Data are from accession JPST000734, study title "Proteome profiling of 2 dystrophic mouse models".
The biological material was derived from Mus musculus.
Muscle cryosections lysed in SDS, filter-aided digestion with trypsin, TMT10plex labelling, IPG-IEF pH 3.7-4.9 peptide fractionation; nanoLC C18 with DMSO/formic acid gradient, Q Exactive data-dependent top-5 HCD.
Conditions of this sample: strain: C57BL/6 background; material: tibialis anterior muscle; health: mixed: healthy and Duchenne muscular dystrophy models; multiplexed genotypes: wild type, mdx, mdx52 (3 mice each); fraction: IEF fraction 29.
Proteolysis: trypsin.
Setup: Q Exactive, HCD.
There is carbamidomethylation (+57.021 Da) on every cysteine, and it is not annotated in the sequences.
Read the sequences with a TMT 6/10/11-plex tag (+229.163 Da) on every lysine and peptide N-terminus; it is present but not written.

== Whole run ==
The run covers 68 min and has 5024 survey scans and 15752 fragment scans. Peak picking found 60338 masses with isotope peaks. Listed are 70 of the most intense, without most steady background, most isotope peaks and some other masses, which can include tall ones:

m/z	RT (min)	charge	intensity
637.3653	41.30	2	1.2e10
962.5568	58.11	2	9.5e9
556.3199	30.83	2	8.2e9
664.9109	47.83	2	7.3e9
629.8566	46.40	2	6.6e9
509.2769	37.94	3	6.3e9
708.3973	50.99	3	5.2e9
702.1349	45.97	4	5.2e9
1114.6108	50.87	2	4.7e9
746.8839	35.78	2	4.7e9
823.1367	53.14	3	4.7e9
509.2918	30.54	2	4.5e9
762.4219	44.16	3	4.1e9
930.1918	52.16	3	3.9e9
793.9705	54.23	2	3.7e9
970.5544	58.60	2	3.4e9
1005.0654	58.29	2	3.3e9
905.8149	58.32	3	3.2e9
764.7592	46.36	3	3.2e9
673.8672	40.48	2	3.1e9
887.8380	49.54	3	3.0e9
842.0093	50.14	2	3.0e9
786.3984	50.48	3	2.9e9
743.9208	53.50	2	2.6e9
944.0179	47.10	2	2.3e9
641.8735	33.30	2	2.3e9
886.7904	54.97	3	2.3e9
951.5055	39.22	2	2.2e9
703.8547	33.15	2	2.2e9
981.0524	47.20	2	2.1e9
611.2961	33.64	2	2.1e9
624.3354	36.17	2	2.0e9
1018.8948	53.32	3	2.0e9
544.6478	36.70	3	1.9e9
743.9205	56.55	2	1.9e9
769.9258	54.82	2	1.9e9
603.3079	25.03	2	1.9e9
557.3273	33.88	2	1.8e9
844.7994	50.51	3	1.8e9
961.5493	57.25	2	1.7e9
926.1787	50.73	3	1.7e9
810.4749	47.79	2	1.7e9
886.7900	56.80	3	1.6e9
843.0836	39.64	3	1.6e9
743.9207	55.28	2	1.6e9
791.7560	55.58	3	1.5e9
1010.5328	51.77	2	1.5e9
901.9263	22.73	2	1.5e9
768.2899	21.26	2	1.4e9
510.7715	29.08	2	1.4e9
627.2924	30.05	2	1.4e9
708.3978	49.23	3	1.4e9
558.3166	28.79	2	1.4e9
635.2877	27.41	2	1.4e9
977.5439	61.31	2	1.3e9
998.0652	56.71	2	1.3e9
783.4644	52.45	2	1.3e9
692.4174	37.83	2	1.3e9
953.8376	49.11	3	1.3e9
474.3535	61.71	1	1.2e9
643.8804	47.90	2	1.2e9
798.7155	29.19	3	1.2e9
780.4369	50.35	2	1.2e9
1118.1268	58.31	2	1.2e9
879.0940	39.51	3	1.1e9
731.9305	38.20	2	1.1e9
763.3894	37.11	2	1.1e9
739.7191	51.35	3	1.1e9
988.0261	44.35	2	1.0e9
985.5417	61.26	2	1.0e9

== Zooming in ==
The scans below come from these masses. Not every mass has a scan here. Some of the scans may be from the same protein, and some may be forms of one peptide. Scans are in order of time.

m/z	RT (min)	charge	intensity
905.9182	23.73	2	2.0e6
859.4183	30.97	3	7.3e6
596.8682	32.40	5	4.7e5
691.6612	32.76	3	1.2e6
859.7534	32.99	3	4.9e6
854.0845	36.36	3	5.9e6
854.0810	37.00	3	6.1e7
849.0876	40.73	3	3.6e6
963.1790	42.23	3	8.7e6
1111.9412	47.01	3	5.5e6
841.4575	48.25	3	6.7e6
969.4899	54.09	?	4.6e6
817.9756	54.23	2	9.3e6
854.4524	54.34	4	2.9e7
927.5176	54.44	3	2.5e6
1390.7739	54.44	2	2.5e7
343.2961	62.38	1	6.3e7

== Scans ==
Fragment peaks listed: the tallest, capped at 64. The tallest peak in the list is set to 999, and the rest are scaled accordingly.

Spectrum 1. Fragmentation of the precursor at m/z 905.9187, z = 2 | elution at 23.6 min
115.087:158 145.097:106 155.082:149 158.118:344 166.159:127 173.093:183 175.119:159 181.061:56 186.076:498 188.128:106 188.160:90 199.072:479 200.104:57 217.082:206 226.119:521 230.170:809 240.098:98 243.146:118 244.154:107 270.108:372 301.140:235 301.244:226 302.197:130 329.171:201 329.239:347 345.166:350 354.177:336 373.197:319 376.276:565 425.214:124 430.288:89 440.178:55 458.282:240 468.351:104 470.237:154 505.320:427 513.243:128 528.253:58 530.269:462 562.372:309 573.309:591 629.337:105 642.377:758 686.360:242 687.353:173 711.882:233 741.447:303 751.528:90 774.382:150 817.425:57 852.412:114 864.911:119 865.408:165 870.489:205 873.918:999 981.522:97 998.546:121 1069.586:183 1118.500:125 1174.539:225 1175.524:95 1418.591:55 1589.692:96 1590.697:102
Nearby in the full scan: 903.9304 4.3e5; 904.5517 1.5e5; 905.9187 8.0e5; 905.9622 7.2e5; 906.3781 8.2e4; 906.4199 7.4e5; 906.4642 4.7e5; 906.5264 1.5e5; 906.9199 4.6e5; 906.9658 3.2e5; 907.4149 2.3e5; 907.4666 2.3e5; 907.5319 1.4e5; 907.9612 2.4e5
What it could be:
1. VEDNSCTM(+15.99)VPGGGSR (confident, 99%)
From: Dystonin (Dst, Q91ZU6)
What each peak is: 175.119: y1, 530.269: y6, 629.337: y7, 329.239: b1, 458.282: b2, 573.309: b3, 687.353: b4, 774.382: b5, 513.243: y6-17, 1418.591: y14-64, 1118.500: b8-64, 301.244: a1, 430.288: a2, 873.918: precursor-64^2, 230.170: tag ion

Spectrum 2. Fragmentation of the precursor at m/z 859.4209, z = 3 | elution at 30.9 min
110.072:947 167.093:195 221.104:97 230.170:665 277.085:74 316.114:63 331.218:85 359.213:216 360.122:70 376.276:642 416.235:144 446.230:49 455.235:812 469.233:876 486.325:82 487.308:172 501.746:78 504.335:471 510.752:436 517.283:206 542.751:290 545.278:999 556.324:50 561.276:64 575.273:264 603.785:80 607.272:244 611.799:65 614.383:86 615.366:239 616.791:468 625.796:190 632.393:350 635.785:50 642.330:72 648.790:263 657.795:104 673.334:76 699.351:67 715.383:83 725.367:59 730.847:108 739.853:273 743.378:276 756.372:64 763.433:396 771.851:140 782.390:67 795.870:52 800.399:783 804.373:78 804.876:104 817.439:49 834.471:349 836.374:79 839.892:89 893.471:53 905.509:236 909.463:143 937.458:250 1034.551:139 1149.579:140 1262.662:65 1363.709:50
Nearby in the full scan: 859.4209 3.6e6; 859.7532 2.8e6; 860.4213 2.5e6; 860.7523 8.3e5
What it could be:
1. EGEPTGHM(+15.99)ETLDEAAMQQK (confident, 99%)
From: Cardiomyopathy-associated protein 5 (Cmya5, Q70KF4)
What each peak is: 376.276: y1, 504.335: y2, 632.393: y3, 763.433: y4, 834.471: y5, 905.509: y6, 1034.551: y7, 1149.579: y8, 1262.662: y9, 1363.709: y10, 359.213: b1, 416.235: b2, 545.278: b3, 642.330: b4, 743.378: b5, 800.399: b6, 937.458: b7, 469.233: b7^2, 542.751: b8^2, 607.272: b9^2, 657.795: b10^2, 771.851: b12^2, 836.374: b13^2, 486.325: y2-18, 487.308: y2-17, 614.383: y3-18, 615.366: y3-17, 817.439: y5-17, 725.367: b5-18, 782.390: b6-18, 648.790: b10-18^2, 331.218: a1, 517.283: a3, 715.383: a5, 909.463: a7, 277.085: internal M(+15.99)E, 316.114: internal DEA, 110.072: imm(H), 230.170: tag ion

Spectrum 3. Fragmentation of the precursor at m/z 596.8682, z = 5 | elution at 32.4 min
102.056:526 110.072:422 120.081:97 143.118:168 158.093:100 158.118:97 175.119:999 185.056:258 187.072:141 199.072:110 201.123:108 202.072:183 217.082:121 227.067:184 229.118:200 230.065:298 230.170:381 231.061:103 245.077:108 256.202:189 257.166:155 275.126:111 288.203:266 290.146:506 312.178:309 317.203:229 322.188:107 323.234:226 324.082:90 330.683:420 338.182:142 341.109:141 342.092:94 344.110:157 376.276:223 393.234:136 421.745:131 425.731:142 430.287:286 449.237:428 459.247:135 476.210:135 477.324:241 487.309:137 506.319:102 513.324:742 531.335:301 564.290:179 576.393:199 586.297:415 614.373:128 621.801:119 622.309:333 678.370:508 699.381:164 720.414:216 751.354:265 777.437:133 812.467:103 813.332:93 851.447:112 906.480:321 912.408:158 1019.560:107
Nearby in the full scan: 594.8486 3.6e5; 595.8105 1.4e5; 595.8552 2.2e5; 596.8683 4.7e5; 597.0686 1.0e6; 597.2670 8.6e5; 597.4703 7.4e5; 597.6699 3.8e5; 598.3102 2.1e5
What it could be:
1. SLTM(+15.99)VEDNEDDDEDGEELLHHHR (confident, 99%)
From: Prelamin-A/C (Lmna, P48678)
What each peak is: 175.119: y1, 312.178: y2, 449.237: y3, 586.297: y4, 699.381: y5, 812.467: y6, 564.290: y9^2, 621.801: y10^2, 317.203: b1, 430.287: b2, 531.335: b3, 678.370: b4, 777.437: b5, 906.480: b6, 158.093: y1-17, 513.324: b3-18, 614.373: b4-64, 102.056: imm(E), 110.072: imm(H), 230.170: tag ion

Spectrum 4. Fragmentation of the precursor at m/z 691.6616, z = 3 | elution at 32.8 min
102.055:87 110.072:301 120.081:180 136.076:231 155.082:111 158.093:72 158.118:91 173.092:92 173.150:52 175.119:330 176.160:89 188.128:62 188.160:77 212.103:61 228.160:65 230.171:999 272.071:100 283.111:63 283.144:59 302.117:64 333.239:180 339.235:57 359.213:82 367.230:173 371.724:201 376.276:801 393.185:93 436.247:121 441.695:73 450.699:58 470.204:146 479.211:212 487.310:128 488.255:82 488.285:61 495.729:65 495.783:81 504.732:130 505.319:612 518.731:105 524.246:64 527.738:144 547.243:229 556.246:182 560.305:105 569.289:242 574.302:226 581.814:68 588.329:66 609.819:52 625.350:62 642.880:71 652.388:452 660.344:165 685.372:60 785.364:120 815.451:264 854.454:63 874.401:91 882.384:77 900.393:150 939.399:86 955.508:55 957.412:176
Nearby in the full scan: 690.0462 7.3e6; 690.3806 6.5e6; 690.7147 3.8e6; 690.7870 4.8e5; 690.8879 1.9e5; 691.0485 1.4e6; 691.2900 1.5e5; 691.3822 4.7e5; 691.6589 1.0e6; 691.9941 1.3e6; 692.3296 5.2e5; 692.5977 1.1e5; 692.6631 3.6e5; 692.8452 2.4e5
What it could be:
1. HSDTDDGPGM(+15.99)YFEK (confident, 99%)
From: Cardiomyopathy-associated protein 5 (Cmya5, Q70KF4)
What each peak is: 376.276: y1, 505.319: y2, 652.388: y3, 815.451: y4, 367.230: b1, 569.289: b3, 785.364: b5, 393.185: b5^2, 900.393: b6, 450.699: b6^2, 957.412: b7, 479.211: b7^2, 527.738: b8^2, 556.246: b9^2, 487.310: y2-18, 955.508: y6-64, 436.247: b2-18, 882.384: b6-18, 441.695: b6-18^2, 939.399: b7-18, 470.204: b7-18^2, 518.731: b8-18^2, 547.243: b9-18^2, 339.235: a1, 155.082: internal GP, 212.103: internal GPG, 302.117: internal PGM(+15.99), 102.055: imm(E), 110.072: imm(H), 120.081: imm(F), 136.076: imm(Y), 230.171: tag ion

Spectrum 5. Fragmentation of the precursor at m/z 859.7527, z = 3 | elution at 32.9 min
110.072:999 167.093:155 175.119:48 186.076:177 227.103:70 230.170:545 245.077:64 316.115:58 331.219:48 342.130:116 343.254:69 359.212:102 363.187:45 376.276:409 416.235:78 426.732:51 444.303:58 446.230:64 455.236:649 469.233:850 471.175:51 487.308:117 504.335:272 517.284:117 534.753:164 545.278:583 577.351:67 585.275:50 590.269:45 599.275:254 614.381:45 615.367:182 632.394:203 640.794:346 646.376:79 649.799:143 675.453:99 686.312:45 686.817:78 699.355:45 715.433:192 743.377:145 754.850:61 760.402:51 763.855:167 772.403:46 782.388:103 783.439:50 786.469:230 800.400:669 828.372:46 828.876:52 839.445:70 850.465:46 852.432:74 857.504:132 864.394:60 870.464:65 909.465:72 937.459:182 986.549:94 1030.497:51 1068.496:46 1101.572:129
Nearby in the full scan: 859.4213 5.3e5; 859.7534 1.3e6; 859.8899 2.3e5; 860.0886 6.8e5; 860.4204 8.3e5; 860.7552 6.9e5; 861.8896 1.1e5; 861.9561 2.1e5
What it could be:
1. EGEPTGHMETLDEAAM(+15.99)QQK picked at isotope +1 (confident, 99%)
From: Cardiomyopathy-associated protein 5 (Cmya5, Q70KF4)
What each peak is: 376.276: y1, 504.335: y2, 632.394: y3, 850.465: y5, 359.212: b1, 416.235: b2, 545.278: b3, 743.377: b5, 800.400: b6, 937.459: b7, 469.233: b7^2, 1068.496: b8, 534.753: b8^2, 599.275: b9^2, 649.799: b10^2, 763.855: b12^2, 828.372: b13^2, 487.308: y2-17, 614.381: y3-18, 615.367: y3-17, 715.433: y4-64, 786.469: y5-64, 857.504: y6-64, 986.549: y7-64, 1101.572: y8-64, 782.388: b6-18, 590.269: b9-18^2, 640.794: b10-18^2, 754.850: b12-18^2, 331.219: a1, 517.284: a3, 772.403: a6, 909.465: a7, 227.103: internal EP, 245.077: internal DE, 316.115: internal DEA, 110.072: imm(H), 230.170: tag ion, 828.876: b13^2 iso1

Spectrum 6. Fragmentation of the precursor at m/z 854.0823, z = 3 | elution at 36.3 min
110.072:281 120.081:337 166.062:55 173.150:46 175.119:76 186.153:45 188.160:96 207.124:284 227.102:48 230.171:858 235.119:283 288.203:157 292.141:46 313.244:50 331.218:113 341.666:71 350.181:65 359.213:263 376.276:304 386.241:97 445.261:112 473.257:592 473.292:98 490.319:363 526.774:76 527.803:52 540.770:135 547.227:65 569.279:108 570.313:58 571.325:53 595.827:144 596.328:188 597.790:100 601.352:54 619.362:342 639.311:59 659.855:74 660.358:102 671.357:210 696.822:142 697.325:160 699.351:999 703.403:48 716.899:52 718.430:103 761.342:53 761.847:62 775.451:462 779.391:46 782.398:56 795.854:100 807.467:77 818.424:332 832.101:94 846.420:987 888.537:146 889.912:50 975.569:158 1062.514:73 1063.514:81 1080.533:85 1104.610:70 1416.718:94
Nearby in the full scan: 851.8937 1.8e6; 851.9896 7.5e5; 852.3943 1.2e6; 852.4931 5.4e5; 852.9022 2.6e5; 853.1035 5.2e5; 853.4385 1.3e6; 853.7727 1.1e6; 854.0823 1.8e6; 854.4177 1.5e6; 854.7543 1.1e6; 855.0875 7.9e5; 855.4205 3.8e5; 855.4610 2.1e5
What it could be:
1. ENPEFPHGGM(+15.99)DESLGVENK (confident, 99%)
From: Dystonin (Dst, Q91ZU6)
What each peak is: 376.276: y1, 490.319: y2, 619.362: y3, 718.430: y4, 775.451: y5, 888.537: y6, 975.569: y7, 1104.610: y8, 359.213: b1, 473.257: b2, 570.313: b3, 699.351: b4, 846.420: b5, 1080.533: b7, 540.770: b7^2, 569.279: b8^2, 597.790: b9^2, 473.292: y2-17, 601.352: y3-18, 1416.718: y12-64, 1062.514: b7-18, 1063.514: b7-17, 331.218: a1, 445.261: a2, 671.357: a4, 818.424: a5, 207.124: internal PH-28, 227.102: internal PE, 235.119: internal PH, 292.141: internal PHG, 110.072: imm(H), 120.081: imm(F), 230.171: tag ion

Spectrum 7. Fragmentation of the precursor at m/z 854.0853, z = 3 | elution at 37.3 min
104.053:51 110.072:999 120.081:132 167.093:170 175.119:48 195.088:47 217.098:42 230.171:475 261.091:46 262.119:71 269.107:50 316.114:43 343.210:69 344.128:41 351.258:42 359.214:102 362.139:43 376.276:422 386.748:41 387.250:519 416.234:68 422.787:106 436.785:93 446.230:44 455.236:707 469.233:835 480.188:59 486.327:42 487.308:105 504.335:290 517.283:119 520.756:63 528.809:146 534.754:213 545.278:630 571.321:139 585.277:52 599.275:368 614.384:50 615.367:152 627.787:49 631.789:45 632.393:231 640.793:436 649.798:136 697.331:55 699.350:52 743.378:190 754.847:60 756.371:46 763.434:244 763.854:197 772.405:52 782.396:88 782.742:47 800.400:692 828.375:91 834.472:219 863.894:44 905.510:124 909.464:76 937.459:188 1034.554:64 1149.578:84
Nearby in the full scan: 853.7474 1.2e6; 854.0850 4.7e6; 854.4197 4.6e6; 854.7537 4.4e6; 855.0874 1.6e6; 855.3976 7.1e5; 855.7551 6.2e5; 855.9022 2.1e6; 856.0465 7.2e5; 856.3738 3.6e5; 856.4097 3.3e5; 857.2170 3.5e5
Against scan 2, the neutral mass is about 16.01 Da lighter. Shared peaks include scan 2's y1, y2, y3, y4, y5, y6, y7 and y8. Shifted by that mass, divided by the ion's charge: scan 2's b8^2 to 534.754, b9^2 to 599.275, b10^2 to 649.798, b12^2 to 763.854, b13^2 to 828.375.
What it could be:
1. EGEPTGHMETLDEAAMQQK (confident, 99%)
From: Cardiomyopathy-associated protein 5 (Cmya5, Q70KF4)
What each peak is: 376.276: y1, 504.335: y2, 632.393: y3, 763.434: y4, 834.472: y5, 905.510: y6, 1034.554: y7, 1149.578: y8, 359.214: b1, 416.234: b2, 545.278: b3, 743.378: b5, 800.400: b6, 937.459: b7, 469.233: b7^2, 534.754: b8^2, 599.275: b9^2, 649.798: b10^2, 763.854: b12^2, 828.375: b13^2, 863.894: b14^2, 486.327: y2-18, 487.308: y2-17, 614.384: y3-18, 615.367: y3-17, 782.396: b6-18, 640.793: b10-18^2, 697.331: b11-18^2, 754.847: b12-18^2, 517.283: a3, 772.405: a6, 909.464: a7, 167.093: internal GH-28, 195.088: internal GH, 261.091: internal ME, 269.107: internal HM, 316.114: internal DEA, 344.128: internal MET-18, 362.139: internal MET, 104.053: imm(M), 110.072: imm(H), 230.171: tag ion

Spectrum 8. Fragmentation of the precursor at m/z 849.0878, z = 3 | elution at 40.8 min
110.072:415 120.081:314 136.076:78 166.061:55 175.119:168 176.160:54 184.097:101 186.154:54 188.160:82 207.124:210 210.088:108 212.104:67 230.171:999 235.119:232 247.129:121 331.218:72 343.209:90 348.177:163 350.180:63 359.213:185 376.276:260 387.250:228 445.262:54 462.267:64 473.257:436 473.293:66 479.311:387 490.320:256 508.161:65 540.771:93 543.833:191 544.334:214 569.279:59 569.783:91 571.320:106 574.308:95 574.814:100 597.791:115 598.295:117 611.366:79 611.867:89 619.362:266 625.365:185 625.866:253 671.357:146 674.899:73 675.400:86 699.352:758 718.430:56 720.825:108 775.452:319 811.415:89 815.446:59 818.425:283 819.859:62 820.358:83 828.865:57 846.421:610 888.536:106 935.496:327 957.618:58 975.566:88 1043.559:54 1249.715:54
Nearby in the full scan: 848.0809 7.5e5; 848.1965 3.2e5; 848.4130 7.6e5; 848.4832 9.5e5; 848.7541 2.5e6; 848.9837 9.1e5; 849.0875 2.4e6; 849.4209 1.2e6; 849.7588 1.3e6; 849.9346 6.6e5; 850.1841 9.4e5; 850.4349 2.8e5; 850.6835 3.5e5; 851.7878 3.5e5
What it could be:
1. ENPEFPHGGMDESLGVENK picked at isotope +1 (confident, 99%)
From: Dystonin (Dst, Q91ZU6)
What each peak is: 376.276: y1, 490.320: y2, 619.362: y3, 718.430: y4, 775.452: y5, 888.536: y6, 975.566: y7, 359.213: b1, 473.257: b2, 699.352: b4, 846.421: b5, 540.771: b7^2, 569.279: b8^2, 597.791: b9^2, 720.825: b11^2, 828.865: b13^2, 473.293: y2-17, 819.859: b13-18^2, 331.218: a1, 445.262: a2, 671.357: a4, 818.425: a5, 207.124: internal PH-28, 212.104: internal NP, 235.119: internal PH, 110.072: imm(H), 120.081: imm(F), 230.171: tag ion, 569.783: b8^2 iso1, 598.295: b9^2 iso1, 820.358: b13-18^2 iso1

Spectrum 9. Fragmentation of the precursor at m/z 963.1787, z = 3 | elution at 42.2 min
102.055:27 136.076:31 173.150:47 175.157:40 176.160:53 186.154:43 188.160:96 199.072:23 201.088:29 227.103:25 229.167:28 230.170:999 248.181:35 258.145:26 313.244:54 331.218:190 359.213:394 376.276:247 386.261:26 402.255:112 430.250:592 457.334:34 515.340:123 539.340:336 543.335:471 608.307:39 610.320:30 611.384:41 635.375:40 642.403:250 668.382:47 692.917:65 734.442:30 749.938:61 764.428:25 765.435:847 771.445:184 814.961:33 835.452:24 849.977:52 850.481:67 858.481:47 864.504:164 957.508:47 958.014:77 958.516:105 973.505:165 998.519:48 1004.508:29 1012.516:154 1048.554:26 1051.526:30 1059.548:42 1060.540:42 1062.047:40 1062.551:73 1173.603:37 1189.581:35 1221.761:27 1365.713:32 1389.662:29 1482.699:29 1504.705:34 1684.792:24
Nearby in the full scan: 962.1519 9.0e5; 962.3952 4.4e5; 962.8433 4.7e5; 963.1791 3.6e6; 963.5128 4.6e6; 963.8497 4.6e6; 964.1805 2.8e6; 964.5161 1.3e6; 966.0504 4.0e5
What it could be:
1. EAIVESDSEAENYKVPEYK (confident, 99%)
From: Intermembrane lipid transfer protein VPS13A (Vps13a, Q5H8C4)
What each peak is: 376.276: y1, 539.340: y2, 668.382: y3, 765.435: y4, 864.504: y5, 1221.761: y6, 611.384: y6^2, 692.917: y7^2, 749.938: y8^2, 849.977: y10^2, 958.014: y12^2, 359.213: b1, 430.250: b2, 543.335: b3, 642.403: b4, 771.445: b5, 858.481: b6, 973.505: b7, 1060.540: b8, 1189.581: b9, 1389.662: b11, 1012.516: b14^2, 1062.047: b15^2, 331.218: a1, 402.255: a2, 515.340: a3, 957.508: precursor-17^3, 201.088: internal EA, 227.103: internal PE, 457.334: internal KV, 635.375: internal NYK, 734.442: internal NYKV, 102.055: imm(E), 136.076: imm(Y), 230.170: tag ion, 850.481: y10^2 iso1, 958.516: y12^2 iso1, 1062.551: b15^2 iso1

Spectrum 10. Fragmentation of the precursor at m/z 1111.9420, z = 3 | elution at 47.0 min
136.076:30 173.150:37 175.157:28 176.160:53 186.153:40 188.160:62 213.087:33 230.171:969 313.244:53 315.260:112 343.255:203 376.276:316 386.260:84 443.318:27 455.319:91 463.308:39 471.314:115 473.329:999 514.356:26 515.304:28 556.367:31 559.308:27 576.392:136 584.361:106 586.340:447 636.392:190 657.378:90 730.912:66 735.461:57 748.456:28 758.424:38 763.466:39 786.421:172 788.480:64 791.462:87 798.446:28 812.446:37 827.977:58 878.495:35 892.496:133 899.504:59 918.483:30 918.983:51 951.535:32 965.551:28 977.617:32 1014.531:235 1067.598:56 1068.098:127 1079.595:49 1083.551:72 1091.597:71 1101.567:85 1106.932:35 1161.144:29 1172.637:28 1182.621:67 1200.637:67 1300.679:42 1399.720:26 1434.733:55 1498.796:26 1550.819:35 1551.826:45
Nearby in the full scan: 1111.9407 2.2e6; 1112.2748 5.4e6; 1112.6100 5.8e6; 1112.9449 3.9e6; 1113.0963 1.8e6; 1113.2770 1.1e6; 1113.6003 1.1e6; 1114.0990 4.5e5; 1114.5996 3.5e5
What it could be:
1. LQDAELDSVPKEPSSTVNTEVYPK (confident, 99%)
From: Synaptosomal-associated protein 29 (Snap29, Q9ERB0)
What each peak is: 376.276: y1, 473.329: y2, 636.392: y3, 735.461: y4, 965.551: y6, 1079.595: y7, 1550.819: y12, 1067.598: y15^2, 343.255: b1, 471.314: b2, 586.340: b3, 657.378: b4, 786.421: b5, 899.504: b6, 1014.531: b7, 1101.567: b8, 1200.637: b9, 827.977: b11^2, 892.496: b12^2, 455.319: y2-18, 1083.551: b8-18, 1182.621: b9-18, 315.260: a1, 443.318: a2, 758.424: a5, 1172.637: a9, 584.361: internal PKE, 136.076: imm(Y), 230.171: tag ion, 1068.098: y15^2 iso1, 1551.826: y12 iso1

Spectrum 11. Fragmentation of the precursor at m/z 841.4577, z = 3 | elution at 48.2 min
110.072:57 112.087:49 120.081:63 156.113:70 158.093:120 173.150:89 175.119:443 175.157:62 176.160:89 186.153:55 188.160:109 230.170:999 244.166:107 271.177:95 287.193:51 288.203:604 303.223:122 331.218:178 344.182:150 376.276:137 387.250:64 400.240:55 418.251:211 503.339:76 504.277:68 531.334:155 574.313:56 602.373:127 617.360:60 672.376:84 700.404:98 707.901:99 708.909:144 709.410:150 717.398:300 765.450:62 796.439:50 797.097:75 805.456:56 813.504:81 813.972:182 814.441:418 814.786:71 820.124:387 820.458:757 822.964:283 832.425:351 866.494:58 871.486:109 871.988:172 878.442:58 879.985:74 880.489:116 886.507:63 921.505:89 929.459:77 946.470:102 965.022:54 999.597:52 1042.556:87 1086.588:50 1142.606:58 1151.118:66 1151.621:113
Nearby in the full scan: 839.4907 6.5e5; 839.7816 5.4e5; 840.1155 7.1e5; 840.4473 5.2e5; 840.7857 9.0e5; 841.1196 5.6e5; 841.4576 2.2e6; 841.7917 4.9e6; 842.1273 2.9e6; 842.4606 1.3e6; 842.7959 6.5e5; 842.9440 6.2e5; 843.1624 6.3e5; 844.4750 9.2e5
What it could be:
1. TSLADDNLKLDNM(+15.99)LSELR (confident, 99%)
From: Dystonin (Dst, Q91ZU6)
What each peak is: 175.119: y1, 288.203: y2, 504.277: y4, 617.360: y5, 878.442: y7, 331.218: b1, 418.251: b2, 531.334: b3, 602.373: b4, 717.398: b5, 832.425: b6, 946.470: b7, 708.909: b9^2, 765.450: b10^2, 822.964: b11^2, 879.985: b12^2, 158.093: y1-17, 271.177: y2-17, 700.404: y6-64, 814.441: y7-64, 1042.556: y9-64, 400.240: b2-18, 303.223: a1, 503.339: a3, 820.124: precursor-64^3, 112.087: imm(R-17), 230.170: tag ion, 709.410: b9^2 iso1, 820.458: precursor-64^3 iso1, 880.489: b12^2 iso1

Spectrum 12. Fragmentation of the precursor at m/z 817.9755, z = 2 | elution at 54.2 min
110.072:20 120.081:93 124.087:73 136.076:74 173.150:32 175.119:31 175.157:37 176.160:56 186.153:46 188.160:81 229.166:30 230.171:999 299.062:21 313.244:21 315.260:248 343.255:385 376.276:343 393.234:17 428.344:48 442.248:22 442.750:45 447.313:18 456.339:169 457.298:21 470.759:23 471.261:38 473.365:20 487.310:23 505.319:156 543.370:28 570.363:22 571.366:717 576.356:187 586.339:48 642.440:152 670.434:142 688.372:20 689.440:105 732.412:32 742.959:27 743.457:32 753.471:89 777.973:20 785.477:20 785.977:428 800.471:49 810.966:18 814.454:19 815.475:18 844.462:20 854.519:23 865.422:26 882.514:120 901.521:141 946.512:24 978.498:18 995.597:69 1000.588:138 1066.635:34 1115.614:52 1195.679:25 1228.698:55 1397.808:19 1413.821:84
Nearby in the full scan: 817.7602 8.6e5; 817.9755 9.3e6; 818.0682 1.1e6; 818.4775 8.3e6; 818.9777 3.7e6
What it could be:
1. LLDVM(+15.99)ELAEK (confident, 99%)
From: Dystonin (Dst, Q91ZU6)
What each peak is: 376.276: y1, 505.319: y2, 576.356: y3, 689.440: y4, 343.255: b1, 456.339: b2, 571.366: b3, 670.434: b4, 946.512: b6, 487.310: y2-18, 800.471: y5-18, 901.521: y6-64, 1000.588: y7-64, 1115.614: y8-64, 1228.698: y9-64, 753.471: b5-64, 882.514: b6-64, 995.597: b7-64, 1066.635: b8-64, 1195.679: b9-64, 315.260: a1, 428.344: a2, 543.370: a3, 642.440: a4, 785.977: precursor-64^2, 230.171: tag ion

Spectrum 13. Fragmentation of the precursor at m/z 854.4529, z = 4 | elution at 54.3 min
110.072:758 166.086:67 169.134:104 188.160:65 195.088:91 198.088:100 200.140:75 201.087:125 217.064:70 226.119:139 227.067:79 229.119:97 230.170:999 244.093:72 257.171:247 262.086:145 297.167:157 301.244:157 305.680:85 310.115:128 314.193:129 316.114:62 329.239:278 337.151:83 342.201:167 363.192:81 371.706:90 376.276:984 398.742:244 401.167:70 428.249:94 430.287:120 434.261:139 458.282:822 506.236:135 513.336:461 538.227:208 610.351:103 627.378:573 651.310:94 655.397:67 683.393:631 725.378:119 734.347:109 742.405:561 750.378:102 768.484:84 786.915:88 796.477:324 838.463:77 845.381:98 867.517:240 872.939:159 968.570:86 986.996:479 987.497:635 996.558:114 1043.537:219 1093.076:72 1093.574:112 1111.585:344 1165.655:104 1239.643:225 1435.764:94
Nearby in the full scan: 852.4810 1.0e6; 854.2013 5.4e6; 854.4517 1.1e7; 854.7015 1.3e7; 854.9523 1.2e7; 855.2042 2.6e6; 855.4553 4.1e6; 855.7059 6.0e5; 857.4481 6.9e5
What it could be:
1. VEPQLAEDQPVHGDIDLVM(+15.99)NLIDNHK picked at isotope +1 (confident, 98%)
From: Dystonin (Dst, Q91ZU6)
What each peak is: 376.276: y1, 513.336: y2, 257.171: y2^2, 627.378: y3, 314.193: y3^2, 742.405: y4, 371.706: y4^2, 428.249: y5^2, 968.570: y6, 329.239: b1, 458.282: b2, 683.393: b4, 796.477: b5, 867.517: b6, 996.558: b7, 1111.585: b8, 1239.643: b9, 1435.764: b11, 786.915: b12^2, 872.939: b14^2, 986.996: b16^2, 1043.537: b17^2, 1093.076: b18^2, 610.351: y3-17, 305.680: y3-17^2, 725.378: y4-17, 363.192: y4-17^2, 838.463: y5-17, 1165.655: y8-64, 1093.574: b8-18, 301.244: a1, 430.287: a2, 655.397: a4, 768.484: a5, 195.088: internal HG, 201.087: internal AE, 226.119: internal PQ, 229.119: internal DI, 244.093: internal DQ, 262.086: internal M(+15.99)N, 310.115: internal HGD, 316.114: internal AED, 342.201: internal IDL, 401.167: internal GDID, 506.236: internal PVHGD, 110.072: imm(H), 230.170: tag ion, 987.497: b16^2 iso1

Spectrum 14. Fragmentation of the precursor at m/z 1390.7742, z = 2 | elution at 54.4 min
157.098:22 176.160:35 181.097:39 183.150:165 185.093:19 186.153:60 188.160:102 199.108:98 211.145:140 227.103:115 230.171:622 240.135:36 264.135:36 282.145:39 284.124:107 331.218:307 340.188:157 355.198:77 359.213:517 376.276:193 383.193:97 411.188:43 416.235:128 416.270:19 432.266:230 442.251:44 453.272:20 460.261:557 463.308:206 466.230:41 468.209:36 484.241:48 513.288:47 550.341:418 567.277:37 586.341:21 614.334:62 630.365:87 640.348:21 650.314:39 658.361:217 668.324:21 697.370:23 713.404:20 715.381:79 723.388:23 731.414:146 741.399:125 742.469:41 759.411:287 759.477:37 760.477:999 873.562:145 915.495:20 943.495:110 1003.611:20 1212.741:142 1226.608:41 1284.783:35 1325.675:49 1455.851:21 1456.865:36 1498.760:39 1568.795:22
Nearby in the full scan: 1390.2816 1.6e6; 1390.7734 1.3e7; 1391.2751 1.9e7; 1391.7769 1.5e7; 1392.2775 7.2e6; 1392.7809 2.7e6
What it could be:
1. ETPTTPSPEGVTAAPLEIPISSK (confident, 99%)
From: Nascent polypeptide-associated complex subunit alpha, muscle-specific form (Naca, P70670)
What each peak is: 376.276: y1, 463.308: y2, 550.341: y3, 760.477: y5, 873.562: y6, 1212.741: y9, 1455.851: y12, 359.213: b1, 460.261: b2, 658.361: b4, 759.411: b5, 943.495: b7, 1226.608: b10, 1325.675: b11, 1568.795: b14, 742.469: y5-18, 442.251: b2-18, 640.348: b4-18, 741.399: b5-18, 331.218: a1, 432.266: a2, 630.365: a4, 731.414: a5, 915.495: a7, 157.098: internal GV, 181.097: internal TP-18, 183.150: internal PL-28, 185.093: internal PS, 199.108: internal TP, 211.145: internal PL, 227.103: internal PE, 240.135: internal AAP, 264.135: internal PSP-18, 282.145: internal PSP, 284.124: internal PEG, 340.188: internal PLE, 383.193: internal TPSP, 411.188: internal PSPE, 453.272: internal PLEI, 468.209: internal PSPEG, 484.241: internal PTTPS, 567.277: internal PSPEGV, 230.171: tag ion, 1456.865: y12 iso1

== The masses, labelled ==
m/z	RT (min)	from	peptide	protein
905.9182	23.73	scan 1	VEDNSCTM(+15.99)VPGGGSR	Dst
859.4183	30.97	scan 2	EGEPTGHM(+15.99)ETLDEAAMQQK	Cmya5
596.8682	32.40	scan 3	SLTM(+15.99)VEDNEDDDEDGEELLHHHR	Lmna
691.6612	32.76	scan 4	HSDTDDGPGM(+15.99)YFEK	Cmya5
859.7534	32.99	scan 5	EGEPTGHMETLDEAAM(+15.99)QQK picked at isotope +1	Cmya5
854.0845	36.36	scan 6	ENPEFPHGGM(+15.99)DESLGVENK	Dst
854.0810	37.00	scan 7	EGEPTGHMETLDEAAMQQK	Cmya5
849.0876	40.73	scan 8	ENPEFPHGGMDESLGVENK picked at isotope +1	Dst
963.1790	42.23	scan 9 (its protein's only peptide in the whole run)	EAIVESDSEAENYKVPEYK	Vps13a (rests on one peptide)
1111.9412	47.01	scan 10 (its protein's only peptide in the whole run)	LQDAELDSVPKEPSSTVNTEVYPK	Snap29 (rests on one peptide)
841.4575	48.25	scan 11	TSLADDNLKLDNM(+15.99)LSELR	Dst
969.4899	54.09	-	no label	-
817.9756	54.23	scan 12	LLDVM(+15.99)ELAEK	Dst
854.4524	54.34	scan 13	VEPQLAEDQPVHGDIDLVM(+15.99)NLIDNHK picked at isotope +1	Dst
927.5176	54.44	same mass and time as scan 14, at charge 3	ETPTTPSPEGVTAAPLEIPISSK	Naca
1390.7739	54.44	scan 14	ETPTTPSPEGVTAAPLEIPISSK	Naca
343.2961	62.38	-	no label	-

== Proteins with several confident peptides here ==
- Scans 1, 6, 8, 11, 12 and 13: 5 peptides of Dystonin (Dst, Q91ZU6). These scans cover residues 2321-2335, 2433-2451, 5975-5984, 6597-6614 and 6655-6680 of its 7393 residues.
- Scans 2, 4, 5 and 7: 2 peptides of Cardiomyopathy-associated protein 5 (Cmya5, Q70KF4). These scans cover residues 2904-2917 and 2982-3000 of its 3739 residues.